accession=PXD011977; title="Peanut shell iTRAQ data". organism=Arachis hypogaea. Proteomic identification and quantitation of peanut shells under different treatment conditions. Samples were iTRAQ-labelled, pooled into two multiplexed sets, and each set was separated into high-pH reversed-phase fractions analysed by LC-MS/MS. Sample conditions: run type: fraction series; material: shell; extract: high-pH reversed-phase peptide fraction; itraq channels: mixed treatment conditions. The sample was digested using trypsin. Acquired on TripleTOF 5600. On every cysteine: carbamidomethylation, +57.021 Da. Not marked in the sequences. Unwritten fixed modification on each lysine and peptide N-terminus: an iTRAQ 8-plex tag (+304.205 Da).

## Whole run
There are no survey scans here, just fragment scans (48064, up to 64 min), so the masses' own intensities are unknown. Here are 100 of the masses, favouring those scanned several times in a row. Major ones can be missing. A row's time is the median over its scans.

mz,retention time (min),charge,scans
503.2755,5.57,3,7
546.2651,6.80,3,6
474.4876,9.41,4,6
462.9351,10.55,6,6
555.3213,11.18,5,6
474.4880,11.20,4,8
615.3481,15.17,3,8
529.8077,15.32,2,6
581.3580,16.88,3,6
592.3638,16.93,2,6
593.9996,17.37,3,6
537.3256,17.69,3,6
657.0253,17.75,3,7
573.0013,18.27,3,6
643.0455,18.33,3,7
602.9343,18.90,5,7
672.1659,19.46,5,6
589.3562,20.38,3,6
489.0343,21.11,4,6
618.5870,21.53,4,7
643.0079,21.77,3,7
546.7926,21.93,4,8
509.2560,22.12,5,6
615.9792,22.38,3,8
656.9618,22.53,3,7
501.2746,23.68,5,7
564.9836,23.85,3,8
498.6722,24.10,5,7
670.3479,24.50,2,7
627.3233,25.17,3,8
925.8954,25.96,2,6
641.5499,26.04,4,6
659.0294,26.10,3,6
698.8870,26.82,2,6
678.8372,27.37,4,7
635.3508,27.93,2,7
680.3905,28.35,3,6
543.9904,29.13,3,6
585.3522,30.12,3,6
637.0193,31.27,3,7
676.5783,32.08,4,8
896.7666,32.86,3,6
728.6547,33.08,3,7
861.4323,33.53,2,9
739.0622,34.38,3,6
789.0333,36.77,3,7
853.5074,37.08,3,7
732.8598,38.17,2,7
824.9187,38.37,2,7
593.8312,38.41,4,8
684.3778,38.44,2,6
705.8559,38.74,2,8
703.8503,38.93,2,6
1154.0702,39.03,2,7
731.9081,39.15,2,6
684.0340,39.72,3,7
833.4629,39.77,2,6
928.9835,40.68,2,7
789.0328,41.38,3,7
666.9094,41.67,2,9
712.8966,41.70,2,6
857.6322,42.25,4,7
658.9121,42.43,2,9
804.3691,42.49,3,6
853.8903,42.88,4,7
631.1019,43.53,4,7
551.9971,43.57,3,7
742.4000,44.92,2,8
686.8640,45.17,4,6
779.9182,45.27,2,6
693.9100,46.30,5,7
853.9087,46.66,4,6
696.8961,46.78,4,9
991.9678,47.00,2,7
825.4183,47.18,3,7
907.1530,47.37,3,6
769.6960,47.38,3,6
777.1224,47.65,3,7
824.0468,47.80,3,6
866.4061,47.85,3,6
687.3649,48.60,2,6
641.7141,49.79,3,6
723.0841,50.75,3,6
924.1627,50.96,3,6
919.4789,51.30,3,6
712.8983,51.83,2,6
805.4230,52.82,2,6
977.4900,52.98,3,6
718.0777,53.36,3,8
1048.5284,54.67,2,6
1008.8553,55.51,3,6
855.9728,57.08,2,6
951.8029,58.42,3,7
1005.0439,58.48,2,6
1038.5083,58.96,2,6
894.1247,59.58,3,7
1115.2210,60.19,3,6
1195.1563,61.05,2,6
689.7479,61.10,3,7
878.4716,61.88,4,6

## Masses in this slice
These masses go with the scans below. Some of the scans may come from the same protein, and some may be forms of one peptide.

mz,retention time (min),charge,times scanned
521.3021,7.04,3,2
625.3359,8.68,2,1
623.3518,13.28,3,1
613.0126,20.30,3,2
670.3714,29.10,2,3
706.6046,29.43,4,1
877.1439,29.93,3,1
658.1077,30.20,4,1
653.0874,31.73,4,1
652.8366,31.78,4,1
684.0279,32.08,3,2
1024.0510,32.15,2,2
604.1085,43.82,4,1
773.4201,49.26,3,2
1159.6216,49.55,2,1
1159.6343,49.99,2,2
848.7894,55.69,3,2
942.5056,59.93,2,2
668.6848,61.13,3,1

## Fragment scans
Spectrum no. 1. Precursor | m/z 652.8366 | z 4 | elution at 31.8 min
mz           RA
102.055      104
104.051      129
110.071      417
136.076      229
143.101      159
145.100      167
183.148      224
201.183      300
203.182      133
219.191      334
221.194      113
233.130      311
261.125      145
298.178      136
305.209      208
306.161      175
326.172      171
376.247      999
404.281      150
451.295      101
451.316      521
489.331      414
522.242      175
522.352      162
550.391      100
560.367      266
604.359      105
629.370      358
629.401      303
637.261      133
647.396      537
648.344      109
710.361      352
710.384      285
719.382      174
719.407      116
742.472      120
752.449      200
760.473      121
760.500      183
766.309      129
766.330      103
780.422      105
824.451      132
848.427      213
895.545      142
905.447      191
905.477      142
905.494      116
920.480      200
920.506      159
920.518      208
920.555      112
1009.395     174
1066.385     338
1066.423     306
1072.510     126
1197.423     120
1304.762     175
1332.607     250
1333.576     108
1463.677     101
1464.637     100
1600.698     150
Ion assignments:
451.316 y1
522.352 y2
895.545 y5
404.281 b1
648.344 b3
719.382 b4
848.427 b5
1072.510 b7
1332.607 b9
1600.698 b11
102.055 immonium E
104.051 immonium M
110.071 immonium H
136.076 immonium Y
305.209 whole tag
Sequence: VDEAEHSMEMHLPYLAK (confidence 99%)
Source protein: Protein MEMO1 (Ahy_A08g040935, A0A444XX95)

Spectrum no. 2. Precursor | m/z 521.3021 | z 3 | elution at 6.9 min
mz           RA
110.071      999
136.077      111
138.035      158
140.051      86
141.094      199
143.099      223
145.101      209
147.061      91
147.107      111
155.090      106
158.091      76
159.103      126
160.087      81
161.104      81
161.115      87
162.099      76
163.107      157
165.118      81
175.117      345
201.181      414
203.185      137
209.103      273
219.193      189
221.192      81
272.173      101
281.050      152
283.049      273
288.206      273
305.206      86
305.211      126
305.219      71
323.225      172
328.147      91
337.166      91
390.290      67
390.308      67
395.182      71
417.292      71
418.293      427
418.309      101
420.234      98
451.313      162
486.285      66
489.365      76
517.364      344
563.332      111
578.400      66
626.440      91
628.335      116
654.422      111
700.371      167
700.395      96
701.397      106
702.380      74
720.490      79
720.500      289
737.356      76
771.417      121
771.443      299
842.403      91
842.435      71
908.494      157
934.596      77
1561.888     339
Ion assignments:
175.117 y1
288.206 y2
563.332 y4
700.395 y5
771.417 y6
908.494 y7
418.293 b1
517.364 b2
654.422 b3
158.091 y1-NH3
390.308 a1
489.365 a2
626.440 a3
110.071 immonium H
305.211 whole tag
Sequence: LVHHAHQFIR (confidence 99%)
Source protein: Serine carboxypeptidase-like (Ahy_A02g007117, A0A445EBW9)

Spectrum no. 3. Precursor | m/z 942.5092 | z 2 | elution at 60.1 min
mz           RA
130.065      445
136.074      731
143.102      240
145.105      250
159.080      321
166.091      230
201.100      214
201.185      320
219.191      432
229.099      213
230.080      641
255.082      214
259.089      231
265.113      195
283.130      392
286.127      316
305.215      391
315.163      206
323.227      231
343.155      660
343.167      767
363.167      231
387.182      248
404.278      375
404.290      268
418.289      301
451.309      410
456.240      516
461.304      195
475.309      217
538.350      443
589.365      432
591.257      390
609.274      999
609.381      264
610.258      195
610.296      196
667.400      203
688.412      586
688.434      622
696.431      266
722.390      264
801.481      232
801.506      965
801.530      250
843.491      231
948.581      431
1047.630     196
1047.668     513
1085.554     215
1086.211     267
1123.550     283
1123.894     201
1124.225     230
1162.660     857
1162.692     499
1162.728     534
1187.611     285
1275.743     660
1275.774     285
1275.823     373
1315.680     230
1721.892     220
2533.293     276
Ion assignments:
166.091 y1
609.274 y6
404.278 b1
475.309 b2
589.365 b3
688.434 b4
801.506 b5
948.581 b6
1047.668 b7
1162.692 b8
1275.774 b9
363.167 y4-H2O
591.257 y6-H2O
305.215 whole tag
Sequence: VANVIFVDLPMGTGF (confidence 99%)
Source protein: Serine carboxypeptidase-like (Ahy_A02g007117, A0A445EBW9)

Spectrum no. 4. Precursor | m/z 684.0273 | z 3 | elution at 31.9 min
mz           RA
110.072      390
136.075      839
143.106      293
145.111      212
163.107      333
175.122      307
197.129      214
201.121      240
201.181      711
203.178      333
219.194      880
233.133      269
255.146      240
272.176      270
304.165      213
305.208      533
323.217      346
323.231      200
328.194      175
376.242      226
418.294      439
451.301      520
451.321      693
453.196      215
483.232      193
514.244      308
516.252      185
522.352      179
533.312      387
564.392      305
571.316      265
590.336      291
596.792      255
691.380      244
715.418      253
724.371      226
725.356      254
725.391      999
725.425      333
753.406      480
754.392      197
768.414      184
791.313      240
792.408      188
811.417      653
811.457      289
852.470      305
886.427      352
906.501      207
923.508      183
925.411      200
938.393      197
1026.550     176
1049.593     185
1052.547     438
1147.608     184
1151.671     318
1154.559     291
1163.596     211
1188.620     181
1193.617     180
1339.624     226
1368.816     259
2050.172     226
Ion assignments:
725.391 y6
418.294 b1
533.312 b2
590.336 b3
753.406 b4
852.470 b5
923.508 b6
1052.547 b7
1147.608 b8-H2O
136.075 immonium Y
305.208 whole tag
Sequence: LN[Deamidated]GYVAELCPPDIQR (confidence 99%)
Source protein: Peptide methionine sulfoxide reductase A5 (Ahy_B03g062023, A0A444ZT26)

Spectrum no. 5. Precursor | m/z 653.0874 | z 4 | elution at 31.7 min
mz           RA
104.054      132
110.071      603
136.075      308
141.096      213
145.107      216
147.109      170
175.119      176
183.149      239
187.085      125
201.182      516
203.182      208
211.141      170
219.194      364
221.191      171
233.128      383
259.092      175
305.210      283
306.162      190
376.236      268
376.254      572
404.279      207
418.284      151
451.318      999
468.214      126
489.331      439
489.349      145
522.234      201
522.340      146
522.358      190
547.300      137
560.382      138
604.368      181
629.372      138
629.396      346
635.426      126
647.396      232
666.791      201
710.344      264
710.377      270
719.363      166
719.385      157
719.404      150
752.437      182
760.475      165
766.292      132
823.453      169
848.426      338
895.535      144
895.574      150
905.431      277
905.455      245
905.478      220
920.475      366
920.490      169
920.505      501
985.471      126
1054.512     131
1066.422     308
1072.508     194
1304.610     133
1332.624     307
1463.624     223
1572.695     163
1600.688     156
Ion assignments:
451.318 y1
522.358 y2
404.279 b1
719.385 b4
848.426 b5
985.471 b6
1072.508 b7
1332.624 b9
1463.624 b10
1600.688 b11
1054.512 b7-H2O
1304.610 a9
1572.695 a11
104.054 immonium M
110.071 immonium H
136.075 immonium Y
305.210 whole tag
Sequence: VDEAEHSMEMHLPYLAK picked at isotope +1 (confidence 99%)
Source protein: Protein MEMO1 (Ahy_A08g040935, A0A444XX95)

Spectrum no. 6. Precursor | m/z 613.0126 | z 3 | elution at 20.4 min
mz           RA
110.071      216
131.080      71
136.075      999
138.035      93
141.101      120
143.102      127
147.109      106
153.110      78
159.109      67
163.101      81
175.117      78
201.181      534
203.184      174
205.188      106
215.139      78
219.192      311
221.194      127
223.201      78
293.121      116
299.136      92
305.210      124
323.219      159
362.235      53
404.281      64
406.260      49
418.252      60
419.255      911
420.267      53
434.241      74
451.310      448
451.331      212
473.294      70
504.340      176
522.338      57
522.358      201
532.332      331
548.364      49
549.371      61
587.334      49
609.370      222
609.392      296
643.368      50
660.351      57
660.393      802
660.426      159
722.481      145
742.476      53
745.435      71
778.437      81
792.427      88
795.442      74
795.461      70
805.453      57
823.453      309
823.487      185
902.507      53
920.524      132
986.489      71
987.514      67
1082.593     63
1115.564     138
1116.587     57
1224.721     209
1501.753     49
Ion assignments:
451.310 y1
522.358 y2
609.392 y3
722.481 y4
419.255 b1
532.332 b2
660.393 b3
823.453 b4
1115.564 b6
643.368 b3-NH3
805.453 b4-H2O
504.340 a2
795.461 a4
136.075 immonium Y
305.210 whole tag
Sequence: NLQYYEISAK (confidence 99%)
Source protein: GTP-binding nuclear protein (Ahy_A08g040852, A0A445C0U3)

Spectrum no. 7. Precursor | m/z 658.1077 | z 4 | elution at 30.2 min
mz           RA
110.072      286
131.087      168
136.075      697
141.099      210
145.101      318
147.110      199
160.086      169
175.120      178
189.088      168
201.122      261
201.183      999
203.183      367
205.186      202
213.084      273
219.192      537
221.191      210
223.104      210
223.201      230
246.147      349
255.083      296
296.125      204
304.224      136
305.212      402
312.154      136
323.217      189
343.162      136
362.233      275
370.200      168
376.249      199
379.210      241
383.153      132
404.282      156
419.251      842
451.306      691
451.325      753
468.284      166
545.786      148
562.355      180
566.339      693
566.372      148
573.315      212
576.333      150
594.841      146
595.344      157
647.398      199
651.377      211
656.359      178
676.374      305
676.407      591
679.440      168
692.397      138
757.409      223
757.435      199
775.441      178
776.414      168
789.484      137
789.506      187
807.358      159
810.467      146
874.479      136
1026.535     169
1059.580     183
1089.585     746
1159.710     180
Ion assignments:
451.325 y1
566.339 y2
679.440 y3
562.355 b3
676.407 b4
789.484 b5
Sequence: TVGNIVTGDDAQTQFVIDK (confidence 90%)
Source protein: Importin subunit alpha (Ahy_B06g080925, A0A444YJK2)

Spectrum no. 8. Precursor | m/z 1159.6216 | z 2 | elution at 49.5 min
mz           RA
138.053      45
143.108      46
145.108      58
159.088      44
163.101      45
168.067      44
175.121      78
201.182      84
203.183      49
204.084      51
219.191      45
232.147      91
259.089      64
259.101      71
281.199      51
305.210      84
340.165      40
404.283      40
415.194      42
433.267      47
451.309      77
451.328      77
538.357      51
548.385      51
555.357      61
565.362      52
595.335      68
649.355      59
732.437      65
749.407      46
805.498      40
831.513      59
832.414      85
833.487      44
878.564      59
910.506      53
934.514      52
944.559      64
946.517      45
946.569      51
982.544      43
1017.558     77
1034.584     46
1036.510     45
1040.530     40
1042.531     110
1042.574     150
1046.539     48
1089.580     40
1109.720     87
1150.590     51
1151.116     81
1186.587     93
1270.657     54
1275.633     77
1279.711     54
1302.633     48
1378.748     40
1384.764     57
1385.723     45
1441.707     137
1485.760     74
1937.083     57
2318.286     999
Ion assignments:
451.309 y1
538.357 y2
934.514 y6
565.362 b2
878.564 b5
1384.764 b9
1151.116 precursor-NH3++
305.210 whole tag
Sequence: FLSLLDNYNPNQGSK (confidence 90%)
Source protein: EndoU domain-containing protein (Ahy_A01g003060, A0A445ESH5)

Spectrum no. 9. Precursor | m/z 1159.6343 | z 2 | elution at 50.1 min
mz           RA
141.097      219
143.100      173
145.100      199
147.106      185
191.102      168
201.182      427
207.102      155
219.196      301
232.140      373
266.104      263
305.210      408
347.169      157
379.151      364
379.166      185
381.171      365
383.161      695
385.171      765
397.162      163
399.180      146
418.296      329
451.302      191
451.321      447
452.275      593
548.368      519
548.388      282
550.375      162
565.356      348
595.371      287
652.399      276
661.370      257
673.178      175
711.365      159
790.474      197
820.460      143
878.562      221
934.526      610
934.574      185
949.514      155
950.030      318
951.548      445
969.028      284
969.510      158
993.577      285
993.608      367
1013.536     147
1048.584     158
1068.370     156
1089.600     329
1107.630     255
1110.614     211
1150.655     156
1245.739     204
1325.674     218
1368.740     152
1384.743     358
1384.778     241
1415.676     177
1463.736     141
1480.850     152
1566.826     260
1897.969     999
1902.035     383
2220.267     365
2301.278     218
The same precursor as scan 8. The peaks in common include that scan's b2, b5, b9 and y6.
Ion assignments:
451.321 y1
595.371 y3
934.526 y6
1048.584 y7
1325.674 y9
452.275 b1
565.356 b2
652.399 b3
878.562 b5
993.577 b6
1107.630 b7
1384.743 b9
820.460 y5-NH3
305.210 whole tag
Sequence: FLSLLDNYNPNQGSK (confidence 99%)
Source protein: EndoU domain-containing protein (Ahy_A01g003060, A0A445ESH5)

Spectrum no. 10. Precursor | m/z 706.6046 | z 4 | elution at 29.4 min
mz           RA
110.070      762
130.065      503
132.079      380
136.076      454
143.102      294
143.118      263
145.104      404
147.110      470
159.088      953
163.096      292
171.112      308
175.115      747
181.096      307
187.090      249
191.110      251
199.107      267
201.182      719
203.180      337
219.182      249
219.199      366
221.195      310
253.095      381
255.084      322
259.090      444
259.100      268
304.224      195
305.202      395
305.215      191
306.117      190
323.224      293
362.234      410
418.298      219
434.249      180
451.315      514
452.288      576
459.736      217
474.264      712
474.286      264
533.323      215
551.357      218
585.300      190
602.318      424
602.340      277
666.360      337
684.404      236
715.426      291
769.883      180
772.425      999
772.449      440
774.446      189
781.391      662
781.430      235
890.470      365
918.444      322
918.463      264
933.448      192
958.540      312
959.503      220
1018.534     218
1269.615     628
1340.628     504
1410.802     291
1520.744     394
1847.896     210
Ion assignments:
474.264 y4
602.318 y5
772.425 y7
452.288 b1
551.357 b2
781.391 b4
918.463 b5
459.736 b5++
1269.615 b8
1340.628 b9
769.883 b11++
933.448 b14++
585.300 y5-NH3
1520.744 b11-H2O
1847.896 b14-H2O
890.470 a5
110.070 immonium H
Sequence: FVDDHVHDAPTPTEWGLQGIER (confidence 99%)
Source protein: GPI ethanolamine phosphate transferase 1 (Ahy_A06g030079, A0A445CV89)

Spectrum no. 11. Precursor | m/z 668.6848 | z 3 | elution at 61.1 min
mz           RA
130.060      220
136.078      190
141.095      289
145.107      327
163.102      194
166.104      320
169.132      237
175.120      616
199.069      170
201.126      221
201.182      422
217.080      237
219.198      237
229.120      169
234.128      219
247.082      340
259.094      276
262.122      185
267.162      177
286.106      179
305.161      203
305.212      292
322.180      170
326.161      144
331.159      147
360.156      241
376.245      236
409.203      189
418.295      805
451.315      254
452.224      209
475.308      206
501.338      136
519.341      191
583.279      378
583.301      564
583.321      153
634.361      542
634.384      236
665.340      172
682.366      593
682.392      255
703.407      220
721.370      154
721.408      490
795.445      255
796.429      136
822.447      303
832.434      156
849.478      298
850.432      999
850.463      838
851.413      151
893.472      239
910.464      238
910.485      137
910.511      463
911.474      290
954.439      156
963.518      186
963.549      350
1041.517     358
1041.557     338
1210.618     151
Ion assignments:
175.120 y1
583.301 y4
682.366 y5
795.445 y6
910.485 y7
1041.517 y8
418.295 b1
519.341 b2
634.361 b3
721.408 b4
850.432 b5
963.518 b6
305.161 y2-NH3
452.224 y3-NH3
665.340 y5-NH3
501.338 b2-H2O
832.434 b5-H2O
822.447 a5
360.156 int IMD
305.212 whole tag
Sequence: ITDSEIMDLVNFFR (confidence 99%)
Source protein: Coronatine-insensitive protein (Ahy_B07g087862, A0A444YD55)

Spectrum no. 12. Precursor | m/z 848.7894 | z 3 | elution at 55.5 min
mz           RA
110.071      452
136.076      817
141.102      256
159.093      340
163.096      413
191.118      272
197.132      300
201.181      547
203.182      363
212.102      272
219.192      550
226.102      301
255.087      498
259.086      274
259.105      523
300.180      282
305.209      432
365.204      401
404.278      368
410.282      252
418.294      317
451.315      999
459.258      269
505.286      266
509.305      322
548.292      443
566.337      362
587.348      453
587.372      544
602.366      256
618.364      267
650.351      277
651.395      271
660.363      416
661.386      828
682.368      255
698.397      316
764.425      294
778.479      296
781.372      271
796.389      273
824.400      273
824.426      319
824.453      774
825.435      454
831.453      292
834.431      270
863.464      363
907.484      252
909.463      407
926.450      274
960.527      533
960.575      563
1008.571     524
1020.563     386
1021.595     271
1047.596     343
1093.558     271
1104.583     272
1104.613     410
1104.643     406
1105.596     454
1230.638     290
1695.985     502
Ion assignments:
764.425 y6
960.575 y8
1047.596 y9
1104.613 y10
548.292 b2
661.386 b3
824.453 b4
1020.563 b6
136.076 immonium Y
Sequence: NELYPVVSSFGSPVLFSLER (confidence 85%) or none of these (confidence 15%)
Source protein: Nudix hydrolase domain-containing protein (Ahy_B05g074950, A0A444Z068)

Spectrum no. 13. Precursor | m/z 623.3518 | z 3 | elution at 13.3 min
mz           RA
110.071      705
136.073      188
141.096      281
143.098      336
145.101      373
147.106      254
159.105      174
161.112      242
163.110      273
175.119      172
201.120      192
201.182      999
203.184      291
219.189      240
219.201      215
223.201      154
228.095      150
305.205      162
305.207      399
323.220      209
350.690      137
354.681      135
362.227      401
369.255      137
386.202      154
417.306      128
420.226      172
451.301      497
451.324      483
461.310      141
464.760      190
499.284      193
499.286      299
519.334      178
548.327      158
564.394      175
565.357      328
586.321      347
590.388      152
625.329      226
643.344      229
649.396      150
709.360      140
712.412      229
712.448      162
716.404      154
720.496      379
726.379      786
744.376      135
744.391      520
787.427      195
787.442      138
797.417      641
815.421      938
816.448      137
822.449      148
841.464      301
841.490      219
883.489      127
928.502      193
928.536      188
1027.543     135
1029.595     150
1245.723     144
Ion assignments:
451.324 y1
565.357 y2
712.412 y3
841.464 y4
362.227 b1
499.286 b2
586.321 b3
643.344 b4
744.391 b5
815.421 b6
928.502 b7
464.760 b7++
709.360 b11++
548.327 y2-NH3
625.329 b4-H2O
726.379 b5-H2O
797.417 b6-H2O
787.427 a6
110.071 immonium H
Sequence: GHSGTALVEFNK (confidence 99%)
Source protein: XS domain-containing protein (Ahy_A03g011363, A0A445DQL1)

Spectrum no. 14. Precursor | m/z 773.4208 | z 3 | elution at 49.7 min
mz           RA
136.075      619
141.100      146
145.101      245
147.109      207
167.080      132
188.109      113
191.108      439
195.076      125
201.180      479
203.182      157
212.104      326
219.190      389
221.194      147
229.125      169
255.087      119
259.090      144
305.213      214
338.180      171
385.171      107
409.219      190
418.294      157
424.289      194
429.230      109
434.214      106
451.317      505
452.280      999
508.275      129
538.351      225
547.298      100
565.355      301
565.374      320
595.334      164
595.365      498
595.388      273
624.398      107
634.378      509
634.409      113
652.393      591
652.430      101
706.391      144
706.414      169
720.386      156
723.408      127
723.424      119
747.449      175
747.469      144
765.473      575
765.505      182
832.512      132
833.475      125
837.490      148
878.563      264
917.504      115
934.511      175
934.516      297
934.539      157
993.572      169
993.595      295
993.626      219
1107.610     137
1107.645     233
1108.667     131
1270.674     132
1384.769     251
The same neutral mass as scan 8, at another charge and at about the same time. The peaks in common include that scan's b2, b5, b9, y1, y2 and y6.
Ion assignments:
451.317 y1
538.351 y2
595.365 y3
723.424 y4
934.516 y6
452.280 b1
565.374 b2
652.393 b3
765.473 b4
878.563 b5
993.595 b6
1107.645 b7
1270.674 b8
1384.769 b9
706.414 y4-NH3
917.504 y6-NH3
634.378 b3-H2O
747.469 b4-H2O
424.289 a1
624.398 a3
212.104 int NP
429.230 int SLLD
136.075 immonium Y
305.213 whole tag
Sequence: FLSLLDNYNPNQGSK (confidence 99%)
Source protein: EndoU domain-containing protein (Ahy_A01g003060, A0A445ESH5)

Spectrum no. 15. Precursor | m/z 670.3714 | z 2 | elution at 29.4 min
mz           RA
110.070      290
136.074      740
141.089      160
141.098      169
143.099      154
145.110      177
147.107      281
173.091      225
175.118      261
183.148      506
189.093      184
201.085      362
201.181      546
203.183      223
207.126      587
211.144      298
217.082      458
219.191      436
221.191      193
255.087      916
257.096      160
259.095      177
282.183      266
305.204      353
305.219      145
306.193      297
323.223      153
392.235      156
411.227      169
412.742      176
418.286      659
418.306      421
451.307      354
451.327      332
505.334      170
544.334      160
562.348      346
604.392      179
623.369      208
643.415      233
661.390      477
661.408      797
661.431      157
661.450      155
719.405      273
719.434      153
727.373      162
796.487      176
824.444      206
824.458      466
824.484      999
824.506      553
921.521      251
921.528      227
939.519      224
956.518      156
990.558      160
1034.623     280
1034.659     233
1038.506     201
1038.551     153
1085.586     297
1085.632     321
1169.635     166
Ion assignments:
562.348 b3
661.408 b4
824.484 b5
921.528 b6
1034.623 b7
217.082 y2-H2O
544.334 b3-H2O
643.415 b4-H2O
796.487 a5
136.074 immonium Y
Sequence: IGSVYPIAES (confidence 95%)
Source protein: EndoU domain-containing protein (Ahy_A01g003060, A0A445ESH5)

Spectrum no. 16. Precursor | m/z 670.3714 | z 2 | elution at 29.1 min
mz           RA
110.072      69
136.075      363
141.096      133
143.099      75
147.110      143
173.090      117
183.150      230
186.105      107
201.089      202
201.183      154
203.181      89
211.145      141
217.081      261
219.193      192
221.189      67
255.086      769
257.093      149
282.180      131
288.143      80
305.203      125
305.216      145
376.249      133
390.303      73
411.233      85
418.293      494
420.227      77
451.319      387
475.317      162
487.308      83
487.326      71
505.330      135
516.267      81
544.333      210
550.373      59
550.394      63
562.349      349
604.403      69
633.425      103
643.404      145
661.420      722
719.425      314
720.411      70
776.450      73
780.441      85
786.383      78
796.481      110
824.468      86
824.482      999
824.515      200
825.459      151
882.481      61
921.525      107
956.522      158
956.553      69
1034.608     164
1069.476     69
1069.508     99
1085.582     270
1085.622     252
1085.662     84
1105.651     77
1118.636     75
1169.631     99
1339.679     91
Same precursor as scan 15 and at about the same time. The peaks in common include that scan's b3, b4, b5, b6 and b7.
Ion assignments:
516.267 y5
418.293 b1
475.317 b2
562.349 b3
661.420 b4
824.482 b5
921.525 b6
1034.608 b7
1105.651 b8
217.081 y2-H2O
544.333 b3-H2O
643.404 b4-H2O
390.303 a1
633.425 a4
796.481 a5
282.180 int PIA
136.075 immonium Y
Sequence: IGSVYPIAES (confidence 99%)
Source protein: EndoU domain-containing protein (Ahy_A01g003060, A0A445ESH5)

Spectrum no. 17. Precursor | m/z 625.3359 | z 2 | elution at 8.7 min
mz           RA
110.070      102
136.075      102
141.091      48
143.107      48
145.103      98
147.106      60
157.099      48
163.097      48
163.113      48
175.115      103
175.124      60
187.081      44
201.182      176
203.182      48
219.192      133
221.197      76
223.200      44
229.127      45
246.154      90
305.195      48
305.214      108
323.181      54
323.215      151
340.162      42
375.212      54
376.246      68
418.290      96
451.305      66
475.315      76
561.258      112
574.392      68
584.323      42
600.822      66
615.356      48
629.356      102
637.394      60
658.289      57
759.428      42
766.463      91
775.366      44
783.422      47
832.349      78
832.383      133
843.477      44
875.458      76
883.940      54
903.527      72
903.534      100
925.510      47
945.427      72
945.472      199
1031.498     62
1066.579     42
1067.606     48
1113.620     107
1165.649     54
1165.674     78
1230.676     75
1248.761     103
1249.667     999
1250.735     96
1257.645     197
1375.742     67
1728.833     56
Ion assignments:
175.115 y1
246.154 y2
561.258 y5
775.366 y7
832.383 y8
418.290 b1
475.315 b2
574.392 b3
875.458 b6
229.127 y2-NH3
658.289 y6-H2O
1249.667 precursor
305.214 whole tag
Sequence: IGVDADEAR (confidence 90%)
Source protein: Importin subunit alpha (Ahy_B06g080925, A0A444YJK2)

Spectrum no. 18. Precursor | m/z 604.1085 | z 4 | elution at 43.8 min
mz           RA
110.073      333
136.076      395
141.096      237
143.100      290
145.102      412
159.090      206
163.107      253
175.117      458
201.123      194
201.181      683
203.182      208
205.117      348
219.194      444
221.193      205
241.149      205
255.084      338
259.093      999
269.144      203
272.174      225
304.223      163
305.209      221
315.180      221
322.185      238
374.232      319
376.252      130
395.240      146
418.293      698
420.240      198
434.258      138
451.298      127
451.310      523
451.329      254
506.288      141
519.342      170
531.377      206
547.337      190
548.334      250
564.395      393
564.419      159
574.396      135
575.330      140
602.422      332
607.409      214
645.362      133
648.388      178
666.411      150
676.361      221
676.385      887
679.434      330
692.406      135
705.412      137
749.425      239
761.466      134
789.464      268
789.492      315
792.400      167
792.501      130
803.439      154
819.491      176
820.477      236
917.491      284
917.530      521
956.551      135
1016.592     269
Ion assignments:
175.117 y1
607.409 y2
819.491 y4
956.551 y5
418.293 b1
531.377 b2
705.412 y3-NH3
110.073 immonium H
305.209 whole tag
Sequence: LLAMEQLLLQHPDKR (confidence 99%)
Source protein: alpha,alpha-trehalose-phosphate synthase (UDP-forming) (DS421_19g672170, A0A6B9VFY2)

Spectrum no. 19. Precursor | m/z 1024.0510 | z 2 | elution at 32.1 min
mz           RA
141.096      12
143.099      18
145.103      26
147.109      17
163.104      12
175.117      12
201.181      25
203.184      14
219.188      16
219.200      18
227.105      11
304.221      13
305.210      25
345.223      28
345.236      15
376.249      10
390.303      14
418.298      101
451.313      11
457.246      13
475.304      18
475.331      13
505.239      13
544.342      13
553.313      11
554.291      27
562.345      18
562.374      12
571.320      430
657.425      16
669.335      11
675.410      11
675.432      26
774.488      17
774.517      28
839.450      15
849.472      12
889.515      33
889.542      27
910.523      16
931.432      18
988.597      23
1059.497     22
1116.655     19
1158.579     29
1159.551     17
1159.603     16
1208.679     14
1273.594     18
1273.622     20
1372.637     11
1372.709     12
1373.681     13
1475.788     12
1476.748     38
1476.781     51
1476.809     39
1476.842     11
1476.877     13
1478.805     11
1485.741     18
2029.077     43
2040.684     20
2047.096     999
Ion assignments:
175.117 y1
345.223 y3
571.320 y5
931.432 y9
1059.497 y10
1158.579 y11
1273.594 y12
1485.741 y14
418.298 b1
562.345 b3
675.432 b4
774.517 b5
889.542 b6
988.597 b7
1116.655 b8
1476.781 b12
457.246 y4-NH3
553.313 y5-H2O
554.291 y5-NH3
544.342 b3-H2O
657.425 b4-H2O
390.303 a1
2047.096 precursor
305.210 whole tag
Sequence: IGSLVDVQSSADPEGLR (confidence 99%)
Source protein: Protein mago nashi isogeny (Ahy_A09g045988, A0A444XED0)

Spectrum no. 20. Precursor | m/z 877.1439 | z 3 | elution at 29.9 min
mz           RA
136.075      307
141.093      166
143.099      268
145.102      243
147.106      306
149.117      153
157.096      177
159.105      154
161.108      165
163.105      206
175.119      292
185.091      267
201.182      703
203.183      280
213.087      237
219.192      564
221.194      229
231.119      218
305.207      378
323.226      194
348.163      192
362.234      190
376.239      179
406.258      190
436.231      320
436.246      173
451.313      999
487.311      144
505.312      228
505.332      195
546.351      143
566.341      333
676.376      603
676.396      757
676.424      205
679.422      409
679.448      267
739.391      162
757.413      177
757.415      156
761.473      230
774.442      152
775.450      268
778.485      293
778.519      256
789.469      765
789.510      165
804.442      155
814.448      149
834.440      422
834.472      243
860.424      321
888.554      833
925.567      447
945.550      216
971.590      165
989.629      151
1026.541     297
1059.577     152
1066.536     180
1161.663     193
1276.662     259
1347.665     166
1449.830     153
The same neutral mass as scan 7, at another charge and at about the same time. The peaks in common include that scan's b4, b5, y1 and y2.
Ion assignments:
451.313 y1
566.341 y2
679.422 y3
778.485 y4
925.567 y5
406.258 b1
505.332 b2
676.396 b4
789.469 b5
888.554 b6
1161.663 b9
1276.662 b10
761.473 y4-NH3
487.311 b2-H2O
971.590 b7-H2O
Sequence: TVGNIVTGDDAQTQFVIDK (confidence 99%)
Source protein: Importin subunit alpha (Ahy_B06g080925, A0A444YJK2)

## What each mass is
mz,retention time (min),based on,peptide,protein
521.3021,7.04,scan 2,LVHHAHQFIR,Serine carboxypeptidase-like (A0A445EBW9)
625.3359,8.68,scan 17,IGVDADEAR,Importin subunit alpha (A0A444YJK2)
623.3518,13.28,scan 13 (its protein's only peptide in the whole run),GHSGTALVEFNK,XS domain-containing protein (A0A445DQL1) (rests on one peptide)
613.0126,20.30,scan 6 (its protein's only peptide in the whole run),NLQYYEISAK,GTP-binding nuclear protein (A0A445C0U3) (rests on one peptide)
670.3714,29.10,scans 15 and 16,IGSVYPIAES,EndoU domain-containing protein (A0A445ESH5)
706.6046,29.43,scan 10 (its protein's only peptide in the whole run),FVDDHVHDAPTPTEWGLQGIER,GPI ethanolamine phosphate transferase 1 (A0A445CV89) (rests on one peptide)
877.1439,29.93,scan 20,TVGNIVTGDDAQTQFVIDK,Importin subunit alpha (A0A444YJK2)
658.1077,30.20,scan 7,TVGNIVTGDDAQTQFVIDK,Importin subunit alpha (A0A444YJK2)
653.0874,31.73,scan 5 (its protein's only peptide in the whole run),VDEAEHSMEMHLPYLAK picked at isotope +1,Protein MEMO1 (A0A444XX95) (rests on one peptide)
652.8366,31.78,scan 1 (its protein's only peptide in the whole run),VDEAEHSMEMHLPYLAK,Protein MEMO1 (A0A444XX95) (rests on one peptide)
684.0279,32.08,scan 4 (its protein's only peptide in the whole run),LN[Deamidated]GYVAELCPPDIQR,Peptide methionine sulfoxide reductase A5 (A0A444ZT26) (rests on one peptide)
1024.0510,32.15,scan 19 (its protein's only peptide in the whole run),IGSLVDVQSSADPEGLR,Protein mago nashi isogeny (A0A444XED0) (rests on one peptide)
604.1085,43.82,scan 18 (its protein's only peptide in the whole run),LLAMEQLLLQHPDKR,"alpha,alpha-trehalose-phosphate synthase (UDP-forming) (A0A6B9VFY2) (rests on one peptide)"
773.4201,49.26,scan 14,FLSLLDNYNPNQGSK,EndoU domain-containing protein (A0A445ESH5)
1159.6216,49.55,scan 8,FLSLLDNYNPNQGSK,EndoU domain-containing protein (A0A445ESH5)
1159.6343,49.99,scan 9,FLSLLDNYNPNQGSK,EndoU domain-containing protein (A0A445ESH5)
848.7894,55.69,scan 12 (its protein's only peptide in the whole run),NELYPVVSSFGSPVLFSLER,Nudix hydrolase domain-containing protein (A0A444Z068) (rests on one peptide)
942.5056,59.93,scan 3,VANVIFVDLPMGTGF,Serine carboxypeptidase-like (A0A445EBW9)
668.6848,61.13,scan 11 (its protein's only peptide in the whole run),ITDSEIMDLVNFFR,Coronatine-insensitive protein (A0A444YD55) (rests on one peptide)

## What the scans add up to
- Scans 2 and 3: 2 peptides of Serine carboxypeptidase-like (Ahy_A02g007117, A0A445EBW9). These scans cover residues 132-146 and 161-170 of its 474 residues.
- Scans 7, 17 and 20: 2 peptides of Importin subunit alpha (Ahy_B06g080925, A0A444YJK2). These scans cover residues 20-28 and 315-333 of its 540 residues.
- Scans 8, 9, 14, 15 and 16: 2 peptides of EndoU domain-containing protein (Ahy_A01g003060, A0A445ESH5). These scans cover residues 241-255 and 437-446 of its 446 residues.